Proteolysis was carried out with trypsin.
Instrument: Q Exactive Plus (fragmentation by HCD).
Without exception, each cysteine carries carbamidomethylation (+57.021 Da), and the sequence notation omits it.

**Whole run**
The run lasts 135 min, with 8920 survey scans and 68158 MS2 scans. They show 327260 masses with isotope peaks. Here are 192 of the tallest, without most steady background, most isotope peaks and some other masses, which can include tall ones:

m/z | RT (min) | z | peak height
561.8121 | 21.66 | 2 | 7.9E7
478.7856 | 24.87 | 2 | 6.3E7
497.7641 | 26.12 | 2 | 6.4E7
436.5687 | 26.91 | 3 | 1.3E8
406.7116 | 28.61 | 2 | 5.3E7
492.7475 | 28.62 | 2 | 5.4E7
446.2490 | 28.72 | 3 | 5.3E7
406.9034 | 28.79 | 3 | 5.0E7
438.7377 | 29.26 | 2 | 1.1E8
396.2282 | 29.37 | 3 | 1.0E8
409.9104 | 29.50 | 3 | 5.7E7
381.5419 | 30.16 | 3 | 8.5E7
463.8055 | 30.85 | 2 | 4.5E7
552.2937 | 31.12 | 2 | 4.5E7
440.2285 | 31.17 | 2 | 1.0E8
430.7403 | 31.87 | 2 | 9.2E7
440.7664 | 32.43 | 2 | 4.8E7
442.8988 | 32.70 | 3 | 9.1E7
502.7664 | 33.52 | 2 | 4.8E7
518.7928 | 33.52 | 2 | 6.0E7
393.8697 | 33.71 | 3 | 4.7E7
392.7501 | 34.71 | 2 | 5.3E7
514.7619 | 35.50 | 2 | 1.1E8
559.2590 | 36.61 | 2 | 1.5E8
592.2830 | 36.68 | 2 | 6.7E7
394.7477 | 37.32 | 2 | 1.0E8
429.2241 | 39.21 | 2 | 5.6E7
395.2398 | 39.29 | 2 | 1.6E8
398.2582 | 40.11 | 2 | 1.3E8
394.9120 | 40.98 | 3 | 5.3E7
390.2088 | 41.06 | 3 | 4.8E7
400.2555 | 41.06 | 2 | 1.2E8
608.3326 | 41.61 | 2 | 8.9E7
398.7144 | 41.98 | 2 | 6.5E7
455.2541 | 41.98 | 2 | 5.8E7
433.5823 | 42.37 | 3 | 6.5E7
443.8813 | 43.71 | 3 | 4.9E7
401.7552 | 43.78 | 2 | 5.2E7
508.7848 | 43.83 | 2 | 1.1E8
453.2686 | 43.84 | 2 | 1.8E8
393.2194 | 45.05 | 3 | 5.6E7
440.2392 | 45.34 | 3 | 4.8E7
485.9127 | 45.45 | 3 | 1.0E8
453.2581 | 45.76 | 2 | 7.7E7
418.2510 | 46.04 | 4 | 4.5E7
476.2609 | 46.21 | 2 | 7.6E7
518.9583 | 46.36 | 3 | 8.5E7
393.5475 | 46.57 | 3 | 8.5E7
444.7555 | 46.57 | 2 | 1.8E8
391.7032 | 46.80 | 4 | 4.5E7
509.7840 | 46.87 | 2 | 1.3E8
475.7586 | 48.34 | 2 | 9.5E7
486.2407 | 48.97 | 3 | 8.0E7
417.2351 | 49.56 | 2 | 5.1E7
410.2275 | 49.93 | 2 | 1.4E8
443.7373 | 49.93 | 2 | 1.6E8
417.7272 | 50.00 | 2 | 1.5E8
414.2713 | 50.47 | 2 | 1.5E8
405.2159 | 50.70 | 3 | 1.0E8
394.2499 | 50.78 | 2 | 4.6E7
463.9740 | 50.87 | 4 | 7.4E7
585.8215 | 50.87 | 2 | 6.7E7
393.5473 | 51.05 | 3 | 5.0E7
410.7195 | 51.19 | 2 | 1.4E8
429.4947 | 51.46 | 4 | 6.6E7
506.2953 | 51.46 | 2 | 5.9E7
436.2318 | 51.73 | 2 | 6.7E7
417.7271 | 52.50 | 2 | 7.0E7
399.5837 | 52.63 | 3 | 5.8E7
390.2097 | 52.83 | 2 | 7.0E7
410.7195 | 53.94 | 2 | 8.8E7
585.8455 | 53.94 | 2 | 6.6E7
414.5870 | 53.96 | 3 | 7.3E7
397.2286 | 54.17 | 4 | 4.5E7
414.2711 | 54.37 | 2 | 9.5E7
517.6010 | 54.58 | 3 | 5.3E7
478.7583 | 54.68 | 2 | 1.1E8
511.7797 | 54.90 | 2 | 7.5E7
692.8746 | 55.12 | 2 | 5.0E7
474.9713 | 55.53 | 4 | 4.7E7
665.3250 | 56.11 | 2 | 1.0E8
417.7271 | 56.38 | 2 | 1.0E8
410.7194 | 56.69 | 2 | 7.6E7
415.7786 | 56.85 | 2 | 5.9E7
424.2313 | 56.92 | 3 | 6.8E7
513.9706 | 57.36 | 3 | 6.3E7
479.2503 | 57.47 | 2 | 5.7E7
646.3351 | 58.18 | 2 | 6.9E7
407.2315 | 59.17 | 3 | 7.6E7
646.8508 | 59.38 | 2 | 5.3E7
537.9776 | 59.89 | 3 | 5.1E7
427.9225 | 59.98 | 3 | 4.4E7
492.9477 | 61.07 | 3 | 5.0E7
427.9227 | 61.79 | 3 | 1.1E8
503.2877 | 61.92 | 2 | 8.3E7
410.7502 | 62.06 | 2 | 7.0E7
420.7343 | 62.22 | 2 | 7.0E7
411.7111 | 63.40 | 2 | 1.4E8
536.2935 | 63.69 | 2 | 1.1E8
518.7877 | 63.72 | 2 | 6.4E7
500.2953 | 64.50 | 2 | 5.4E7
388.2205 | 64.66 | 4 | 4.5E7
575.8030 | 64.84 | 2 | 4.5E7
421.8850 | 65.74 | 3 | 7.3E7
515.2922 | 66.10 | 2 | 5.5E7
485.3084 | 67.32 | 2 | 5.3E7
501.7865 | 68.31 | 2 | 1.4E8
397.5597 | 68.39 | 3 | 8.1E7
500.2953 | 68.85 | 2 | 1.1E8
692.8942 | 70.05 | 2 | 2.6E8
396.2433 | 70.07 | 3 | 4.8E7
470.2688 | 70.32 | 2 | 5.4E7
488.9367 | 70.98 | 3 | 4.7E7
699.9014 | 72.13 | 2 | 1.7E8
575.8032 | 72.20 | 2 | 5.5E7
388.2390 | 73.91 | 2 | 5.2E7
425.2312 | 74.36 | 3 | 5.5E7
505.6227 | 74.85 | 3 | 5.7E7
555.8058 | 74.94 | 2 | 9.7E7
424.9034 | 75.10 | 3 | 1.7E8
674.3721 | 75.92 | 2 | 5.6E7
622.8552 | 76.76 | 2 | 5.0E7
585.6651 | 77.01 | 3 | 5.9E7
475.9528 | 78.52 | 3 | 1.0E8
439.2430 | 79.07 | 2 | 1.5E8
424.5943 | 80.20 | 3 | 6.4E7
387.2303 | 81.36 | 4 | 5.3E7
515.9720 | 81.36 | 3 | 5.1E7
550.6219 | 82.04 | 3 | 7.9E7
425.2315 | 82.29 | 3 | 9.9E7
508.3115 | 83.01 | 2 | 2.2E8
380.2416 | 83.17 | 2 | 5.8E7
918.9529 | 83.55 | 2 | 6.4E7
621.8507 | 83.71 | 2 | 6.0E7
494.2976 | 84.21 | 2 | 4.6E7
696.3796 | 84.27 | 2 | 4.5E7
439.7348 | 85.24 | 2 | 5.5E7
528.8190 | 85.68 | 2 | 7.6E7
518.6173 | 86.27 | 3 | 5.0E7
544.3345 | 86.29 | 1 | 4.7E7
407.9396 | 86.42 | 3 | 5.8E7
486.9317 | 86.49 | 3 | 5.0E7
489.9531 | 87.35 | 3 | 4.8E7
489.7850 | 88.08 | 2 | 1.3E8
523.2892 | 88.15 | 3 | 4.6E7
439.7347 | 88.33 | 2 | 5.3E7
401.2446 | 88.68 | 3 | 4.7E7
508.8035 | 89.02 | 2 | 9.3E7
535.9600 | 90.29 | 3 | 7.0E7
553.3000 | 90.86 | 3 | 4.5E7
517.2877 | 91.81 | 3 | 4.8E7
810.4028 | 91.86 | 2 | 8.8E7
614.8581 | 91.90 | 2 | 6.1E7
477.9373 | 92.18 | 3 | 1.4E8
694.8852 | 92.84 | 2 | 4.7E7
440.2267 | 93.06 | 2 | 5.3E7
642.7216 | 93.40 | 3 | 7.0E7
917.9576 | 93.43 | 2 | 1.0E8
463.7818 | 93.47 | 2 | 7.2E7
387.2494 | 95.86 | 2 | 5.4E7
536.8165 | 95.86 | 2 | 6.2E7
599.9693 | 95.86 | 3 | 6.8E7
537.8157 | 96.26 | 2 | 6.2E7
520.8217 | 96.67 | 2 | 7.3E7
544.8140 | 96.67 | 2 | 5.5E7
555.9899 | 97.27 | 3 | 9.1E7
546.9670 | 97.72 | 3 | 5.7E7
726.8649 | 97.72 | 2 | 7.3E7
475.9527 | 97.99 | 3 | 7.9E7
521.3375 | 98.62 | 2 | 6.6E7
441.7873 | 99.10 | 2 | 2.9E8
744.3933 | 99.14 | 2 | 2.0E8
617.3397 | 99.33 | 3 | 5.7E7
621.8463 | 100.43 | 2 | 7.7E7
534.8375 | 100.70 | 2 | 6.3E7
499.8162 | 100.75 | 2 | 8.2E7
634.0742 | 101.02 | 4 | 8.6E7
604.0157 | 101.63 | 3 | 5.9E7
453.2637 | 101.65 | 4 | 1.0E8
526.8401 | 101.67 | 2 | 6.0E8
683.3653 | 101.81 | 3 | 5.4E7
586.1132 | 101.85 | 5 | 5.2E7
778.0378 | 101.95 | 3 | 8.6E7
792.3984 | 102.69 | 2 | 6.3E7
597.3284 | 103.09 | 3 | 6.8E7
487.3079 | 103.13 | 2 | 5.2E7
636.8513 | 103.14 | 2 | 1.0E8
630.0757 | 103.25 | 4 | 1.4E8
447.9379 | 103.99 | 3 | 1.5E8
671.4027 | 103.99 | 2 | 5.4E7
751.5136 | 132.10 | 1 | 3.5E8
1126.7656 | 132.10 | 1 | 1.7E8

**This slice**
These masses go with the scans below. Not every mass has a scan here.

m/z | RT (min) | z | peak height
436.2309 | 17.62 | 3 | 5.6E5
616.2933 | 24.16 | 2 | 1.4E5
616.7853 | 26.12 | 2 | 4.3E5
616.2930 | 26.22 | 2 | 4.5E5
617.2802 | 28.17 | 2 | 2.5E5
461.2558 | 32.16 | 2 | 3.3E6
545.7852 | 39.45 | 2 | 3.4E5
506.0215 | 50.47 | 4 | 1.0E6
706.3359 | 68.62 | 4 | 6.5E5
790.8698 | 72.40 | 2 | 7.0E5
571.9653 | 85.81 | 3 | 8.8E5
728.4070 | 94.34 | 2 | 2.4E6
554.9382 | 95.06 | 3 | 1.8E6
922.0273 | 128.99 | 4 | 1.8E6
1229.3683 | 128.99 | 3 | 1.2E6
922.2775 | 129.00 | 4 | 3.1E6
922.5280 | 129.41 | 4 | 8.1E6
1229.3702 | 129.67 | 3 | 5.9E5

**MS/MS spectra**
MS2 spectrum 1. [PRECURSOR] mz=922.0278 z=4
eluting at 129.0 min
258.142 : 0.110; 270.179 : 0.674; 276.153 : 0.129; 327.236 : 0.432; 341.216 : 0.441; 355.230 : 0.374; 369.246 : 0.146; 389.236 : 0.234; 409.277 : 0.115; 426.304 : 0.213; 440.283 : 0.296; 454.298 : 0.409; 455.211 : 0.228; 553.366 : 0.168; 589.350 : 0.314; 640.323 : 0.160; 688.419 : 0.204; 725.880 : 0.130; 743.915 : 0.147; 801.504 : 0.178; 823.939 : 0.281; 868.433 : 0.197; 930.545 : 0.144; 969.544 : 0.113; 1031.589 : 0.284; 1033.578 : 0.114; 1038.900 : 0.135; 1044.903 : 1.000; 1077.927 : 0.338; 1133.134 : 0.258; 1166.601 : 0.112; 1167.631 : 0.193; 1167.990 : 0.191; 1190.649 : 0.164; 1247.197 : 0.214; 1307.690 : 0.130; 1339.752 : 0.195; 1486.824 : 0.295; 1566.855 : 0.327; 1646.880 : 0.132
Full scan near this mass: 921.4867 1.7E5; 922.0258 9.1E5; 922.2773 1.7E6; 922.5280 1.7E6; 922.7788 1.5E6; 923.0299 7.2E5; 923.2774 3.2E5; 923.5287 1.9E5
Candidate peptides:
- AIGLVVPELN(+0.98)GKLDGAAQRVPVPTGSLTELVSILEK (prob. 70%)
- AIGLVVPELNGKLDGAAQRVPVPTGSLTELVSILEK picked at isotope +1 (prob. 10%)
Fragment annotation, assuming the first:
ion	m/z
y2-H2O	258.14
internal GLV	270.18
y2	276.15
a4	327.24
b4	355.23
internal GLVV	369.25
y3	389.24
internal LVVP	409.28
a5	426.30
b5	454.30
internal PELN(+0.98)	455.21
b6	553.37
y5	589.35
internal PELN(+0.98)GK	640.32
y6	688.42
y14^2	743.92
y7	801.50
y8	930.55
y28^3	969.54
y9	1031.59
y19^2	1033.58
y30^3	1044.90
y31^3	1077.93
y22^2	1133.13
y23^2	1190.65
y24^2	1247.20
y26^2	1339.75
y14	1486.82
y30^2	1566.86

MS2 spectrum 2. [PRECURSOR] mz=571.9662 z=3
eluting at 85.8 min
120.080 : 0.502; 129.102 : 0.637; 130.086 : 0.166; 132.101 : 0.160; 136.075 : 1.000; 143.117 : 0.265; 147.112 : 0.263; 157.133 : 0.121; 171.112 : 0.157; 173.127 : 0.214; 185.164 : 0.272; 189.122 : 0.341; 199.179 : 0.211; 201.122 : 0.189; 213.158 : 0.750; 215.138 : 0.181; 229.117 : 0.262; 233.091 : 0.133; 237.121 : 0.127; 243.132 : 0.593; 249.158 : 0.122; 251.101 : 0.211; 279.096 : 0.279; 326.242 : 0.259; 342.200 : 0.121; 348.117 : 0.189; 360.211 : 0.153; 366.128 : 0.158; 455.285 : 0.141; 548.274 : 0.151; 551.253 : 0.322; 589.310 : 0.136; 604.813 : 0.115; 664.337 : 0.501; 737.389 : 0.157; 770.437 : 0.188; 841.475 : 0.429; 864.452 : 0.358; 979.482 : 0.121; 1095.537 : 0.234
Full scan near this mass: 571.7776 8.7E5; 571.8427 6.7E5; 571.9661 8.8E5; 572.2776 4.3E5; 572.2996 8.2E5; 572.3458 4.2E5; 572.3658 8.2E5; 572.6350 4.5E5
Candidate peptides:
- GATYLISGDVTEFGRK (prob. 90%)
Fragment annotation:
ion	m/z
imm F	120.08
y1-H2O	129.10
y1-NH3	130.09
imm Y	136.08
y1	147.11
y10^2	548.27
y11^2	604.81
y6	737.39
y10	1095.54

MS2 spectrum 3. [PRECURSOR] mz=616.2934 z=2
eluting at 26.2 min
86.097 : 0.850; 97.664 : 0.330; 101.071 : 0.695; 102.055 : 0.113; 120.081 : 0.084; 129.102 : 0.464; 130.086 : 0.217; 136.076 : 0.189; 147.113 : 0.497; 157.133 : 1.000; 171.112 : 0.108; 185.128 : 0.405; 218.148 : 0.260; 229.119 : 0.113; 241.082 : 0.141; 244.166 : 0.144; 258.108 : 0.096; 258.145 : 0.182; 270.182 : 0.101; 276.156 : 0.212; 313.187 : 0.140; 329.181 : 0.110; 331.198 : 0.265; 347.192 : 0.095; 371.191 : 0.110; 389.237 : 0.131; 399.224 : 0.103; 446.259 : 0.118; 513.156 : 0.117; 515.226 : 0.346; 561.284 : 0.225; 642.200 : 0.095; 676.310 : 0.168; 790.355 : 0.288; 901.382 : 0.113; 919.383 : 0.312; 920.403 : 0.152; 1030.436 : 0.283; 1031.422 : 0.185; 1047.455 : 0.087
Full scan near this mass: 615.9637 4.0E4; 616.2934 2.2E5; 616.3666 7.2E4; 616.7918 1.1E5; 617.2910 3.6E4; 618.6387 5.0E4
Candidate peptides:
- ALQENDGDIEK (prob. 99%)
Fragment annotation:
ion	m/z
imm L/I	86.10
imm Q	101.07
imm E	102.06
y1-H2O	129.10
y1-NH3	130.09
y1	147.11
a2	157.13
b2	185.13
internal DI	229.12
internal QE	258.11
y2-H2O	258.15
y2	276.16
b3	313.19
internal LQE	371.19
y3	389.24
y9-H2O^2	515.23
y5	561.28
y6	676.31
y7	790.36
y8-H2O	901.38
y8	919.38
y9-NH3	1030.44
y9	1047.46

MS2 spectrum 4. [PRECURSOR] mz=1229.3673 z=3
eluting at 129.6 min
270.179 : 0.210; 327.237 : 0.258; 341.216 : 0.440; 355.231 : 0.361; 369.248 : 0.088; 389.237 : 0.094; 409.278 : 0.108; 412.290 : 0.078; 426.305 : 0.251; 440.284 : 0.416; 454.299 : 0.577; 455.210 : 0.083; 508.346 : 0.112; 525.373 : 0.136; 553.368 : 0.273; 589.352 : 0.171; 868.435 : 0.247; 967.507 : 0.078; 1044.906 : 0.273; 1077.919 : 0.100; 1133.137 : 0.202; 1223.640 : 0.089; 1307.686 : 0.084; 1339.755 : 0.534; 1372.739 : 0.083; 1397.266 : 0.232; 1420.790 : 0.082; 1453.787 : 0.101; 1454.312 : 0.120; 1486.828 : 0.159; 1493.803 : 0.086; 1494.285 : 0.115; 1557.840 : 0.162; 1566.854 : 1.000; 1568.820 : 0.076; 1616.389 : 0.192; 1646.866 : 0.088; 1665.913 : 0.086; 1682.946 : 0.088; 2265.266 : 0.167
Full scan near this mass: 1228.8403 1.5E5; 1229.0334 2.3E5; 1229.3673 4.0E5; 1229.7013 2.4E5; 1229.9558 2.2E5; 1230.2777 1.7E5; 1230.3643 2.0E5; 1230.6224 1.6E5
Candidate peptides:
- AIGLVVPELN(+0.98)GKLDGAAQRVPVPTGSLTELVSILEK picked at isotope +1 (prob. 90%)
Fragment annotation:
ion	m/z
internal GLV	270.18
a4	327.24
b4	355.23
internal GLVV	369.25
y3	389.24
internal LVVP	409.28
a5	426.31
b5	454.30
internal PELN(+0.98)	455.21
a6	525.37
b6	553.37
y5	589.35
y22^2	1133.14
y26^2	1339.76
y13-NH3	1372.74
y27^2	1397.27
b14	1420.79
y14	1486.83
y30-H2O^2	1557.84
y30^2	1566.85
y31^2	1616.39
y32^2	1665.91
y16	1682.95
y22	2265.27

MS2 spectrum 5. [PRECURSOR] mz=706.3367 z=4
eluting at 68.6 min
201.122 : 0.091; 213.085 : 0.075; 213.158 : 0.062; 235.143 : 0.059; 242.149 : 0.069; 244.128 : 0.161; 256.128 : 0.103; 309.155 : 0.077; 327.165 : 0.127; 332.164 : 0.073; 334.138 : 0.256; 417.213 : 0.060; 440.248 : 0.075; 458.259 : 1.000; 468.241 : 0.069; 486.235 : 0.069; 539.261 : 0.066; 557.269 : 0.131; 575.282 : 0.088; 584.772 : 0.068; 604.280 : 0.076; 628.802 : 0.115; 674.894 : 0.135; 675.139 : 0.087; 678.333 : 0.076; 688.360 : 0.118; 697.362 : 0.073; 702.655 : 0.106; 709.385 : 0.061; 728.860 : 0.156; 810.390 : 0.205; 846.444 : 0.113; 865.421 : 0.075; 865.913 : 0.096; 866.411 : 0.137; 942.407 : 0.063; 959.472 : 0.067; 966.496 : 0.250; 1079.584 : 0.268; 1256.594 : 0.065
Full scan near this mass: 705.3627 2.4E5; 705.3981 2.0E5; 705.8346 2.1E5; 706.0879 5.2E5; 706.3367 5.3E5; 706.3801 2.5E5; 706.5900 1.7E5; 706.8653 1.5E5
Candidate peptides:
- AIM(+15.99)GTNPDGSLQYTVGDTHHIQASYK picked at isotope +2 (prob. 85%)
Fragment annotation:
ion	m/z
b3	332.16
y4	468.24
y13^3	486.24
b6	604.28
y11^2	628.80
y12^2	678.33
y6	709.39
y13^2	728.86
y14^2	810.39
y7	846.44
y15-H2O^2	865.42
y15-NH3^2	865.91
y15-NH3^2 13C	866.41
y11	1256.59

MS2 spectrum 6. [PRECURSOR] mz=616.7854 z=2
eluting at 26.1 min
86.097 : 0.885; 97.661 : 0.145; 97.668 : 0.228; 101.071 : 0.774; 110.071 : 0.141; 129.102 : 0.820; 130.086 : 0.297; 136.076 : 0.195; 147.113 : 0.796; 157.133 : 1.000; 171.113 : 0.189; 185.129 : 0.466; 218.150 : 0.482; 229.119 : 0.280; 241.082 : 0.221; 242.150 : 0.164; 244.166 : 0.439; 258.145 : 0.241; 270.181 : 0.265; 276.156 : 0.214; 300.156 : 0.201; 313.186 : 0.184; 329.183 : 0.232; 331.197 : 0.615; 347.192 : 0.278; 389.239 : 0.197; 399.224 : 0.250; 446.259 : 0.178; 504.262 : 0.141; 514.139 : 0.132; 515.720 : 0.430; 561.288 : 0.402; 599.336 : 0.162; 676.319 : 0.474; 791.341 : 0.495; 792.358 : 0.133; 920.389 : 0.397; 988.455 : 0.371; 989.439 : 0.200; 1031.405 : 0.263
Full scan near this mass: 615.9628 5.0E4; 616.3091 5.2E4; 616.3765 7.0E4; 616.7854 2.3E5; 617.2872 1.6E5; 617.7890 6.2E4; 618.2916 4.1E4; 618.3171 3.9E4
Relative to scan 3, the neutral mass is about 0.98 Da heavier. Shared peaks include that scan's b2, b3, y1, y2, y3, y5 and y6. Moved by the same mass: that scan's y7 to 791.34.
Candidate peptides:
- ALQEN(+0.98)DGDIEK (prob. 99%)
Fragment annotation:
ion	m/z
imm L/I	86.10
imm Q	101.07
y1-H2O	129.10
y1-NH3	130.09
y1	147.11
a2	157.13
b2	185.13
internal DI	229.12
internal LQ	242.15
y2-H2O	258.15
y2	276.16
b3	313.19
y3	389.24
y4	504.26
y9-H2O^2	515.72
y5	561.29
y6	676.32
y7	791.34
y8	920.39
y9-NH3	1031.41

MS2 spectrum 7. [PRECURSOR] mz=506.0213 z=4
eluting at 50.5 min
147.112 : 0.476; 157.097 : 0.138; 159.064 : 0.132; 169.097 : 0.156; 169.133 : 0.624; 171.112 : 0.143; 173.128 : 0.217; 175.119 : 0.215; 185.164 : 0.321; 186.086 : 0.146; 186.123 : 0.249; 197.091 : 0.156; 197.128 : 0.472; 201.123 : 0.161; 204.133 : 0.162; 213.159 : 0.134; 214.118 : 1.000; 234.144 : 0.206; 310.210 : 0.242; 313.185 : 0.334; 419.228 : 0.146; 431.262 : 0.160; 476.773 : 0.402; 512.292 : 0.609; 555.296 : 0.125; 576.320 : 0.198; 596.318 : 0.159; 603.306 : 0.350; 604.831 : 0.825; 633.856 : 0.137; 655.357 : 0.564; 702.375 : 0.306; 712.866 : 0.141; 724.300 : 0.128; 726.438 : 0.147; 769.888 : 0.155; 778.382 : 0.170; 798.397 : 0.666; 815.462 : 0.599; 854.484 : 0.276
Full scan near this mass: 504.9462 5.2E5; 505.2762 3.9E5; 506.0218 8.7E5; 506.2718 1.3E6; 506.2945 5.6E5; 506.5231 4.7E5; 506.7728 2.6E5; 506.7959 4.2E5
Candidate peptides:
- VNVIGGGN(+0.98)TGQAGAIRHGVSR (prob. 98%)
Fragment annotation:
ion	m/z
internal GV	157.10
internal IG	171.11
y1	175.12
internal VI-CO	185.16
internal GQ	186.09
a2	186.12
b2-NH3	197.09
internal VI	213.16
b2	214.12
b3	313.19
y9^2	476.77
y10^2	512.29
y5	555.30
y11^2	576.32
y12-NH3^2	596.32
y12^2	604.83
y13^2	655.36
y14^2	712.87
y16^2	769.89
y17^2	798.40

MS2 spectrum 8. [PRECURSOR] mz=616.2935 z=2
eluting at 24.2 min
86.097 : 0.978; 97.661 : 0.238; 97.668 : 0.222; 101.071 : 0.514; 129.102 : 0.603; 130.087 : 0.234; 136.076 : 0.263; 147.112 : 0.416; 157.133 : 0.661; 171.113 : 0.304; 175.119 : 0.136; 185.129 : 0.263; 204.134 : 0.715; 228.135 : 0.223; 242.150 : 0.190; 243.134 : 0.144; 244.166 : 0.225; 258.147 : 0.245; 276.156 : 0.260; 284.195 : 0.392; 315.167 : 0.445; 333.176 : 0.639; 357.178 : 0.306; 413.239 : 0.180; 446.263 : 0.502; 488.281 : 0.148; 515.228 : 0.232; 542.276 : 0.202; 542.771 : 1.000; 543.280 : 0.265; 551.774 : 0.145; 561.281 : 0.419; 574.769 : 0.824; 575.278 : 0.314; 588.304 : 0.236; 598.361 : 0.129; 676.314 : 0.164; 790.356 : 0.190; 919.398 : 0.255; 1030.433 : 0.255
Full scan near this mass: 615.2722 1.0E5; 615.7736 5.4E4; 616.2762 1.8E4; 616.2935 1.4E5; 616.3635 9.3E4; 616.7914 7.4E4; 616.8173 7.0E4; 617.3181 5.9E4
Same precursor as scan 3, but 2 min earlier. Recurring here: that scan's b2, y1, y2, y5, y6, y7 and y8.
Candidate peptides:
- ALQENDGDIEK (prob. 98%)
Fragment annotation:
ion	m/z
imm L/I	86.10
imm Q	101.07
y1-H2O	129.10
y1-NH3	130.09
y1	147.11
a2	157.13
b2	185.13
y2-H2O	258.15
y2	276.16
y9-H2O^2	515.23
y5-H2O	543.28
y5	561.28
y6	676.31
y7	790.36
y8	919.40
y9-NH3	1030.43

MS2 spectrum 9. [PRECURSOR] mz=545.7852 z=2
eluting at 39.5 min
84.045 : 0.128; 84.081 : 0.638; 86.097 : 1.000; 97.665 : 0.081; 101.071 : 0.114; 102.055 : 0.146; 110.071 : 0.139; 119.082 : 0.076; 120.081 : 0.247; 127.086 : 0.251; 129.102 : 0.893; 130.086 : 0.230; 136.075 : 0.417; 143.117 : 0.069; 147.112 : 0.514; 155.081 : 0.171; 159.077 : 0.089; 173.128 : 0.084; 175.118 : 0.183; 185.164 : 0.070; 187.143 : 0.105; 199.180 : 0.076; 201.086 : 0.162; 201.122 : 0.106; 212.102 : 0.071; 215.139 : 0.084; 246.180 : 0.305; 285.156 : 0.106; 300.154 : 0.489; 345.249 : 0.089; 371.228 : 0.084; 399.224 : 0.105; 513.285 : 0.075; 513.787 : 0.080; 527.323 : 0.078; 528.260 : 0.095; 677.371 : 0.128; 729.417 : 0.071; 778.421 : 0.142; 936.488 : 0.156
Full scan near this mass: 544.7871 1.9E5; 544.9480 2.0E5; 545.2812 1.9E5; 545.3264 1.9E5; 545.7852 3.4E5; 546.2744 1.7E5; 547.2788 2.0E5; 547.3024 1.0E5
Candidate peptides:
- GPGTTFQVQR (prob. 90%)
Fragment annotation:
ion	m/z
imm Q-NH3	84.05
imm Q	101.07
imm F	120.08
a2	127.09
b2	155.08
y1	175.12
b3	212.10
y5	677.37
y6	778.42
y8	936.49

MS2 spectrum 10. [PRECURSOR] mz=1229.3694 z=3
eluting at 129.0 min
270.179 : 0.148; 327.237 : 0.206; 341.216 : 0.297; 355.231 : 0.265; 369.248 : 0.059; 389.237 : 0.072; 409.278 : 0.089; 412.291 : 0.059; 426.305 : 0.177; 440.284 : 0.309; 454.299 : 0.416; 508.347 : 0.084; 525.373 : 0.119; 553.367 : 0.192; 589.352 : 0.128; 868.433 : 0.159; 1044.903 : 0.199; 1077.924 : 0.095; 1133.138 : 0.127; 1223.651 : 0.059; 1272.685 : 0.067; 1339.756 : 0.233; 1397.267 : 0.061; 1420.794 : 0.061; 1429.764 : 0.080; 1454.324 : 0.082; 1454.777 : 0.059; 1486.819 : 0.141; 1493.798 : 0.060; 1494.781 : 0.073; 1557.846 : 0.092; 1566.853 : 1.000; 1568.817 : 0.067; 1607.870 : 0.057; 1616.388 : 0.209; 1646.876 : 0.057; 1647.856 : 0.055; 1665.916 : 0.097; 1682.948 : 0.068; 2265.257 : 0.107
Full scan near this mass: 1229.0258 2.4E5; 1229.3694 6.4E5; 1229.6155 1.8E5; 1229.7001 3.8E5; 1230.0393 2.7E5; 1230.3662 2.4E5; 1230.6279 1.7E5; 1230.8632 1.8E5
Candidate peptides:
- AIGLVVPELN(+0.98)GKLDGAAQRVPVPTGSLTELVSILEK picked at isotope +1 (prob. 90%)
Fragment annotation:
ion	m/z
internal GLV	270.18
a4	327.24
b4	355.23
internal GLVV	369.25
y3	389.24
internal LVVP	409.28
a5	426.31
b5	454.30
a6	525.37
b6	553.37
y5	589.35
y22^2	1133.14
y26^2	1339.76
y27^2	1397.27
b14	1420.79
y14	1486.82
y30-H2O^2	1557.85
y30^2	1566.85
y31-NH3^2	1607.87
y31^2	1616.39
y32^2	1665.92
y16	1682.95
y22	2265.26

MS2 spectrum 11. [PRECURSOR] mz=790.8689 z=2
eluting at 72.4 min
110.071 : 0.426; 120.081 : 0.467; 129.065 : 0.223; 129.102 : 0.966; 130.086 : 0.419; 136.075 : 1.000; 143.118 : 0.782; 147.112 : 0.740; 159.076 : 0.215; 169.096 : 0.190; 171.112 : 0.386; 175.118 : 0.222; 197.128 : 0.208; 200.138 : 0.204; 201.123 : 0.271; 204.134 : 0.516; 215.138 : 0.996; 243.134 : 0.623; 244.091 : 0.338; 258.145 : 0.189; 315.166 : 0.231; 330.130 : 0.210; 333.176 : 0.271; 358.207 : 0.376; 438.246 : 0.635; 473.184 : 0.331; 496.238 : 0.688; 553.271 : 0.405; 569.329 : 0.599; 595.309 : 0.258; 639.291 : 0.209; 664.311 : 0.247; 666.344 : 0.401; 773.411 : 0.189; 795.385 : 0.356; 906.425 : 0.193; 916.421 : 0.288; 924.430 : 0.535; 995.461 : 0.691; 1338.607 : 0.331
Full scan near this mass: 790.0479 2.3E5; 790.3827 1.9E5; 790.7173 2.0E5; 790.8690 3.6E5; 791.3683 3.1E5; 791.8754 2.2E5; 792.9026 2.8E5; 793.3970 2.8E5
Candidate peptides:
- IEDDLAEEAVYEGK (prob. 99%)
Fragment annotation:
ion	m/z
y1-H2O	129.10
y1-NH3	130.09
imm Y	136.08
internal AV-CO	143.12
y1	147.11
internal AV	171.11
y2	204.13
a2	215.14
b2	243.13
y3-H2O	315.17
internal AEE	330.13
y3	333.18
b4	473.18
y4	496.24
y5	595.31
b6-H2O	639.29
y6	666.34
y7	795.39
y8-H2O	906.43
y8	924.43
y9	995.46
y12	1338.61

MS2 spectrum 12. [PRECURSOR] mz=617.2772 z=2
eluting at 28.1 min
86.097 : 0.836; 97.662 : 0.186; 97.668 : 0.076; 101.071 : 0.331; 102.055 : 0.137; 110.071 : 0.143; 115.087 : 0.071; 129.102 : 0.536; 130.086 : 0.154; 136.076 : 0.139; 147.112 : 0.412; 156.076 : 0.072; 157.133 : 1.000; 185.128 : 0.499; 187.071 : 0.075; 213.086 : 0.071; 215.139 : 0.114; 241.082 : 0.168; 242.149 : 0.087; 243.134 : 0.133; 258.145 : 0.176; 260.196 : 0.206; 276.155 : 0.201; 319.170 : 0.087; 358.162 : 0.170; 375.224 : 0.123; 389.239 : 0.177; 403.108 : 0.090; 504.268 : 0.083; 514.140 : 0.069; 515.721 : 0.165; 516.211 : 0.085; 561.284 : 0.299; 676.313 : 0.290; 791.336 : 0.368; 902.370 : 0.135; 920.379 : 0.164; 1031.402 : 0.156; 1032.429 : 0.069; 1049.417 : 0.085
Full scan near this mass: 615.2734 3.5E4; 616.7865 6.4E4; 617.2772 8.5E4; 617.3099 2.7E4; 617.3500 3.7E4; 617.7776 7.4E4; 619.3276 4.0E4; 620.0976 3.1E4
Against scan 6, the neutral mass is about 0.98 Da heavier. Recurring here: that scan's y1, y2, y3, y4, y5, y6, y7 and y8.
Candidate peptides:
- ALQ(+0.98)EN(+0.98)DGDIEK (prob. 99%)
Fragment annotation:
ion	m/z
imm L/I	86.10
imm E	102.06
y1-H2O	129.10
y1-NH3	130.09
y1	147.11
a2	157.13
b2	185.13
internal LQ(+0.98)-CO	215.14
internal LQ(+0.98)	243.13
y2-H2O	258.15
y2	276.16
internal DIE	358.16
y3	389.24
internal N(+0.98)DGD	403.11
y4	504.27
y9-H2O^2	516.21
y5	561.28
y6	676.31
y7	791.34
y8-H2O	902.37
y8	920.38
y9-H2O	1031.40
y9	1049.42

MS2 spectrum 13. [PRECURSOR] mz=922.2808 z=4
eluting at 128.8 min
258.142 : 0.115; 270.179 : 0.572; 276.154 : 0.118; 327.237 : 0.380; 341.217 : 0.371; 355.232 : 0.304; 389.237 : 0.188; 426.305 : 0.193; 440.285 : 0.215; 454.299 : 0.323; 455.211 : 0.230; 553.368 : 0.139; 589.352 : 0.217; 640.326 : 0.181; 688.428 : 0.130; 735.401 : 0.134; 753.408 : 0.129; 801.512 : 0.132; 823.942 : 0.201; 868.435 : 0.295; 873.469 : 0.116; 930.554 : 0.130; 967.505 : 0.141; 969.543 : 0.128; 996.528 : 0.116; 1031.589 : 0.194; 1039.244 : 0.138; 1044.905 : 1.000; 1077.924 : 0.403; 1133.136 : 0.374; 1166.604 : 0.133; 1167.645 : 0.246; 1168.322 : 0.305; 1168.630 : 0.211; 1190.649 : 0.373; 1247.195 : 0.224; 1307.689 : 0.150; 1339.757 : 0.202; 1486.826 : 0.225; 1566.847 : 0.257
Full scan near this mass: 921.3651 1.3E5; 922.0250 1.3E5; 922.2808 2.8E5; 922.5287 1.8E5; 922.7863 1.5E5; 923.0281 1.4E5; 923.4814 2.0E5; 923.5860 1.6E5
Candidate peptides:
- AIGLVVPELNGKLDGAAQRVPVPTGSLTELVSILEK picked at isotope +2 (prob. 55%)
- AIGLVVPELN(+0.98)GKLDGAAQRVPVPTGSLTELVSILEK picked at isotope +1 (prob. 35%)
Fragment annotation, assuming the first:
ion	m/z
y2-H2O	258.14
internal GLV	270.18
y2	276.15
a4	327.24
b4	355.23
y3	389.24
a5	426.31
b5	454.30
b6	553.37
y5	589.35
y6	688.43
y14-NH3^2	735.40
y7	801.51
y8	930.55
y9	1031.59
y22^2	1133.14
y23^2	1190.65
y24^2	1247.20
y26^2	1339.76
y14	1486.83

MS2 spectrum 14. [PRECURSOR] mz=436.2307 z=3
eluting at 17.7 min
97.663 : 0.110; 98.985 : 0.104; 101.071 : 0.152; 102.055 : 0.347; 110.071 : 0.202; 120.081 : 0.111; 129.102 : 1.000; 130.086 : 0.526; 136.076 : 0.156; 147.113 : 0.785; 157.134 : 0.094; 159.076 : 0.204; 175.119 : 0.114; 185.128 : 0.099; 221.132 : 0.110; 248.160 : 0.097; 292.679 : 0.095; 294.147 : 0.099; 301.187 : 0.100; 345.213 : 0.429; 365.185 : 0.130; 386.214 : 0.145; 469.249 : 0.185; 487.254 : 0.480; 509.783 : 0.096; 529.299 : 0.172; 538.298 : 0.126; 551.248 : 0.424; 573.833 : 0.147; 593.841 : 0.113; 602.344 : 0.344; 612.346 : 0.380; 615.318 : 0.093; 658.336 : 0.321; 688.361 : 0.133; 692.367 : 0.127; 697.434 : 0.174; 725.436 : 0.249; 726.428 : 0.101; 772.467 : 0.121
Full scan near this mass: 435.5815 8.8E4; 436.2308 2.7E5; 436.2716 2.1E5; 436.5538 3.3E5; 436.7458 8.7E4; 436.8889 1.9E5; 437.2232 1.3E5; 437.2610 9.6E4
Candidate peptides:
- ARSATQSM(+15.99)IPTK (prob. 95%)
Fragment annotation:
ion	m/z
imm Q	101.07
y1-H2O	129.10
y1-NH3	130.09
y1	147.11
y2	248.16
y3	345.21
b4	386.21
b5-H2O	469.25
b6	615.32
y6	692.37

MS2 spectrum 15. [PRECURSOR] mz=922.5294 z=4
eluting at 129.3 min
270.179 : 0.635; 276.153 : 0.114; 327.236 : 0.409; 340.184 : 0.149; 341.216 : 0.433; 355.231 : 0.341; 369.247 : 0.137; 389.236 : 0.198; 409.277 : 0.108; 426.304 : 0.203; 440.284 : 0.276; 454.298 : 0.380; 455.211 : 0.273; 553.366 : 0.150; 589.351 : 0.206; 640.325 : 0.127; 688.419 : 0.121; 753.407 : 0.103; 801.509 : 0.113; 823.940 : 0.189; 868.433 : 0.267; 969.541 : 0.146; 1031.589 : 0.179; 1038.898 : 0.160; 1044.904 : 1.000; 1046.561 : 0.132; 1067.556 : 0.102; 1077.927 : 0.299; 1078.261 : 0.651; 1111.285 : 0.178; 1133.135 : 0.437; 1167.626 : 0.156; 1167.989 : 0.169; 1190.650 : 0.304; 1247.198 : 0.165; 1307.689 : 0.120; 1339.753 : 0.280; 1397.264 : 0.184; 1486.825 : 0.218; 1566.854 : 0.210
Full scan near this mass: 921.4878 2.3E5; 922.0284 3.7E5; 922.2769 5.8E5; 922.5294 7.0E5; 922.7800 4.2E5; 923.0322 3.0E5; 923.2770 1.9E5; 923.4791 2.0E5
Candidate peptides:
- AIGLVVPELN(+0.98)GKLDGAAQRVPVPTGSLTELVSILEK picked at isotope +2 (prob. 85%)
Fragment annotation:
ion	m/z
internal GLV	270.18
y2	276.15
a4	327.24
internal PEL	340.18
b4	355.23
internal GLVV	369.25
y3	389.24
internal LVVP	409.28
a5	426.30
b5	454.30
internal PELN(+0.98)	455.21
b6	553.37
y5	589.35
internal PELN(+0.98)GK	640.33
y6	688.42
y7	801.51
y28^3	969.54
y9	1031.59
y30^3	1044.90
y31^3	1077.93
y31^3 13C	1078.26
y22^2	1133.14
y23^2	1190.65
y24^2	1247.20
y26^2	1339.75
y27^2	1397.26
y14	1486.83
y30^2	1566.85

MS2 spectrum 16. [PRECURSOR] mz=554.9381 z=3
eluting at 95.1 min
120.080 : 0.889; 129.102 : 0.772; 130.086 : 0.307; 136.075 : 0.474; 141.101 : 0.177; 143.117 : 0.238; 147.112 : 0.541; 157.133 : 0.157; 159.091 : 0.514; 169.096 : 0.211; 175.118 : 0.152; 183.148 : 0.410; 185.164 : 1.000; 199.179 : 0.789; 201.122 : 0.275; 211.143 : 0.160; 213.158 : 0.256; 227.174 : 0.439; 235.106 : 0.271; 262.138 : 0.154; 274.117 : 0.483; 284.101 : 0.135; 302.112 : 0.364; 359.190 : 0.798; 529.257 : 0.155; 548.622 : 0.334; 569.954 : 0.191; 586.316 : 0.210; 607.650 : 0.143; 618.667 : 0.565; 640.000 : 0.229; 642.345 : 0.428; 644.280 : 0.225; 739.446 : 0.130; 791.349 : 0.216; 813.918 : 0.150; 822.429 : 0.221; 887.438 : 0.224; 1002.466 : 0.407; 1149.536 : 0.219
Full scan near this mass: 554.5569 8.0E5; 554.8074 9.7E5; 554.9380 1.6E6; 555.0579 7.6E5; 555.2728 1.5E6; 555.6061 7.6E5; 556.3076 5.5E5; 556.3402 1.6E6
Candidate peptides:
- VLDWFDGKLDDPDK (prob. 99%)
Fragment annotation:
ion	m/z
imm F	120.08
y1-H2O	129.10
y1-NH3	130.09
y1	147.11
imm W	159.09
a2	185.16
b2	213.16
y2	262.14
y3	359.19
y8	887.44
y9	1002.47
y10	1149.54

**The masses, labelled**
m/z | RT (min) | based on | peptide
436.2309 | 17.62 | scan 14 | ARSATQSM(+15.99)IPTK
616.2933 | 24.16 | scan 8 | ALQENDGDIEK
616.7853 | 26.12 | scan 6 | ALQEN(+0.98)DGDIEK
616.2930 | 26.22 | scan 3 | ALQENDGDIEK
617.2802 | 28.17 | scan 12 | ALQ(+0.98)EN(+0.98)DGDIEK
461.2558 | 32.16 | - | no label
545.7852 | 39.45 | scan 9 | GPGTTFQVQR
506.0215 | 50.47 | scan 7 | VNVIGGGN(+0.98)TGQAGAIRHGVSR
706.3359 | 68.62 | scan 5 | AIM(+15.99)GTNPDGSLQYTVGDTHHIQASYK picked at isotope +2
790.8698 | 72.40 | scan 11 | IEDDLAEEAVYEGK
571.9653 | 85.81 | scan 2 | GATYLISGDVTEFGRK
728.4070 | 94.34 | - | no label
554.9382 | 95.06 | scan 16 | VLDWFDGKLDDPDK
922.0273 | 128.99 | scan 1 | AIGLVVPELN(+0.98)GKLDGAAQRVPVPTGSLTELVSILEK (uncertain)
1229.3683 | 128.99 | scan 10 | AIGLVVPELN(+0.98)GKLDGAAQRVPVPTGSLTELVSILEK picked at isotope +1
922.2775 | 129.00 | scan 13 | AIGLVVPELNGKLDGAAQRVPVPTGSLTELVSILEK picked at isotope +2 (uncertain)
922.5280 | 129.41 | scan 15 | AIGLVVPELN(+0.98)GKLDGAAQRVPVPTGSLTELVSILEK picked at isotope +2
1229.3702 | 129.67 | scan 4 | AIGLVVPELN(+0.98)GKLDGAAQRVPVPTGSLTELVSILEK picked at isotope +1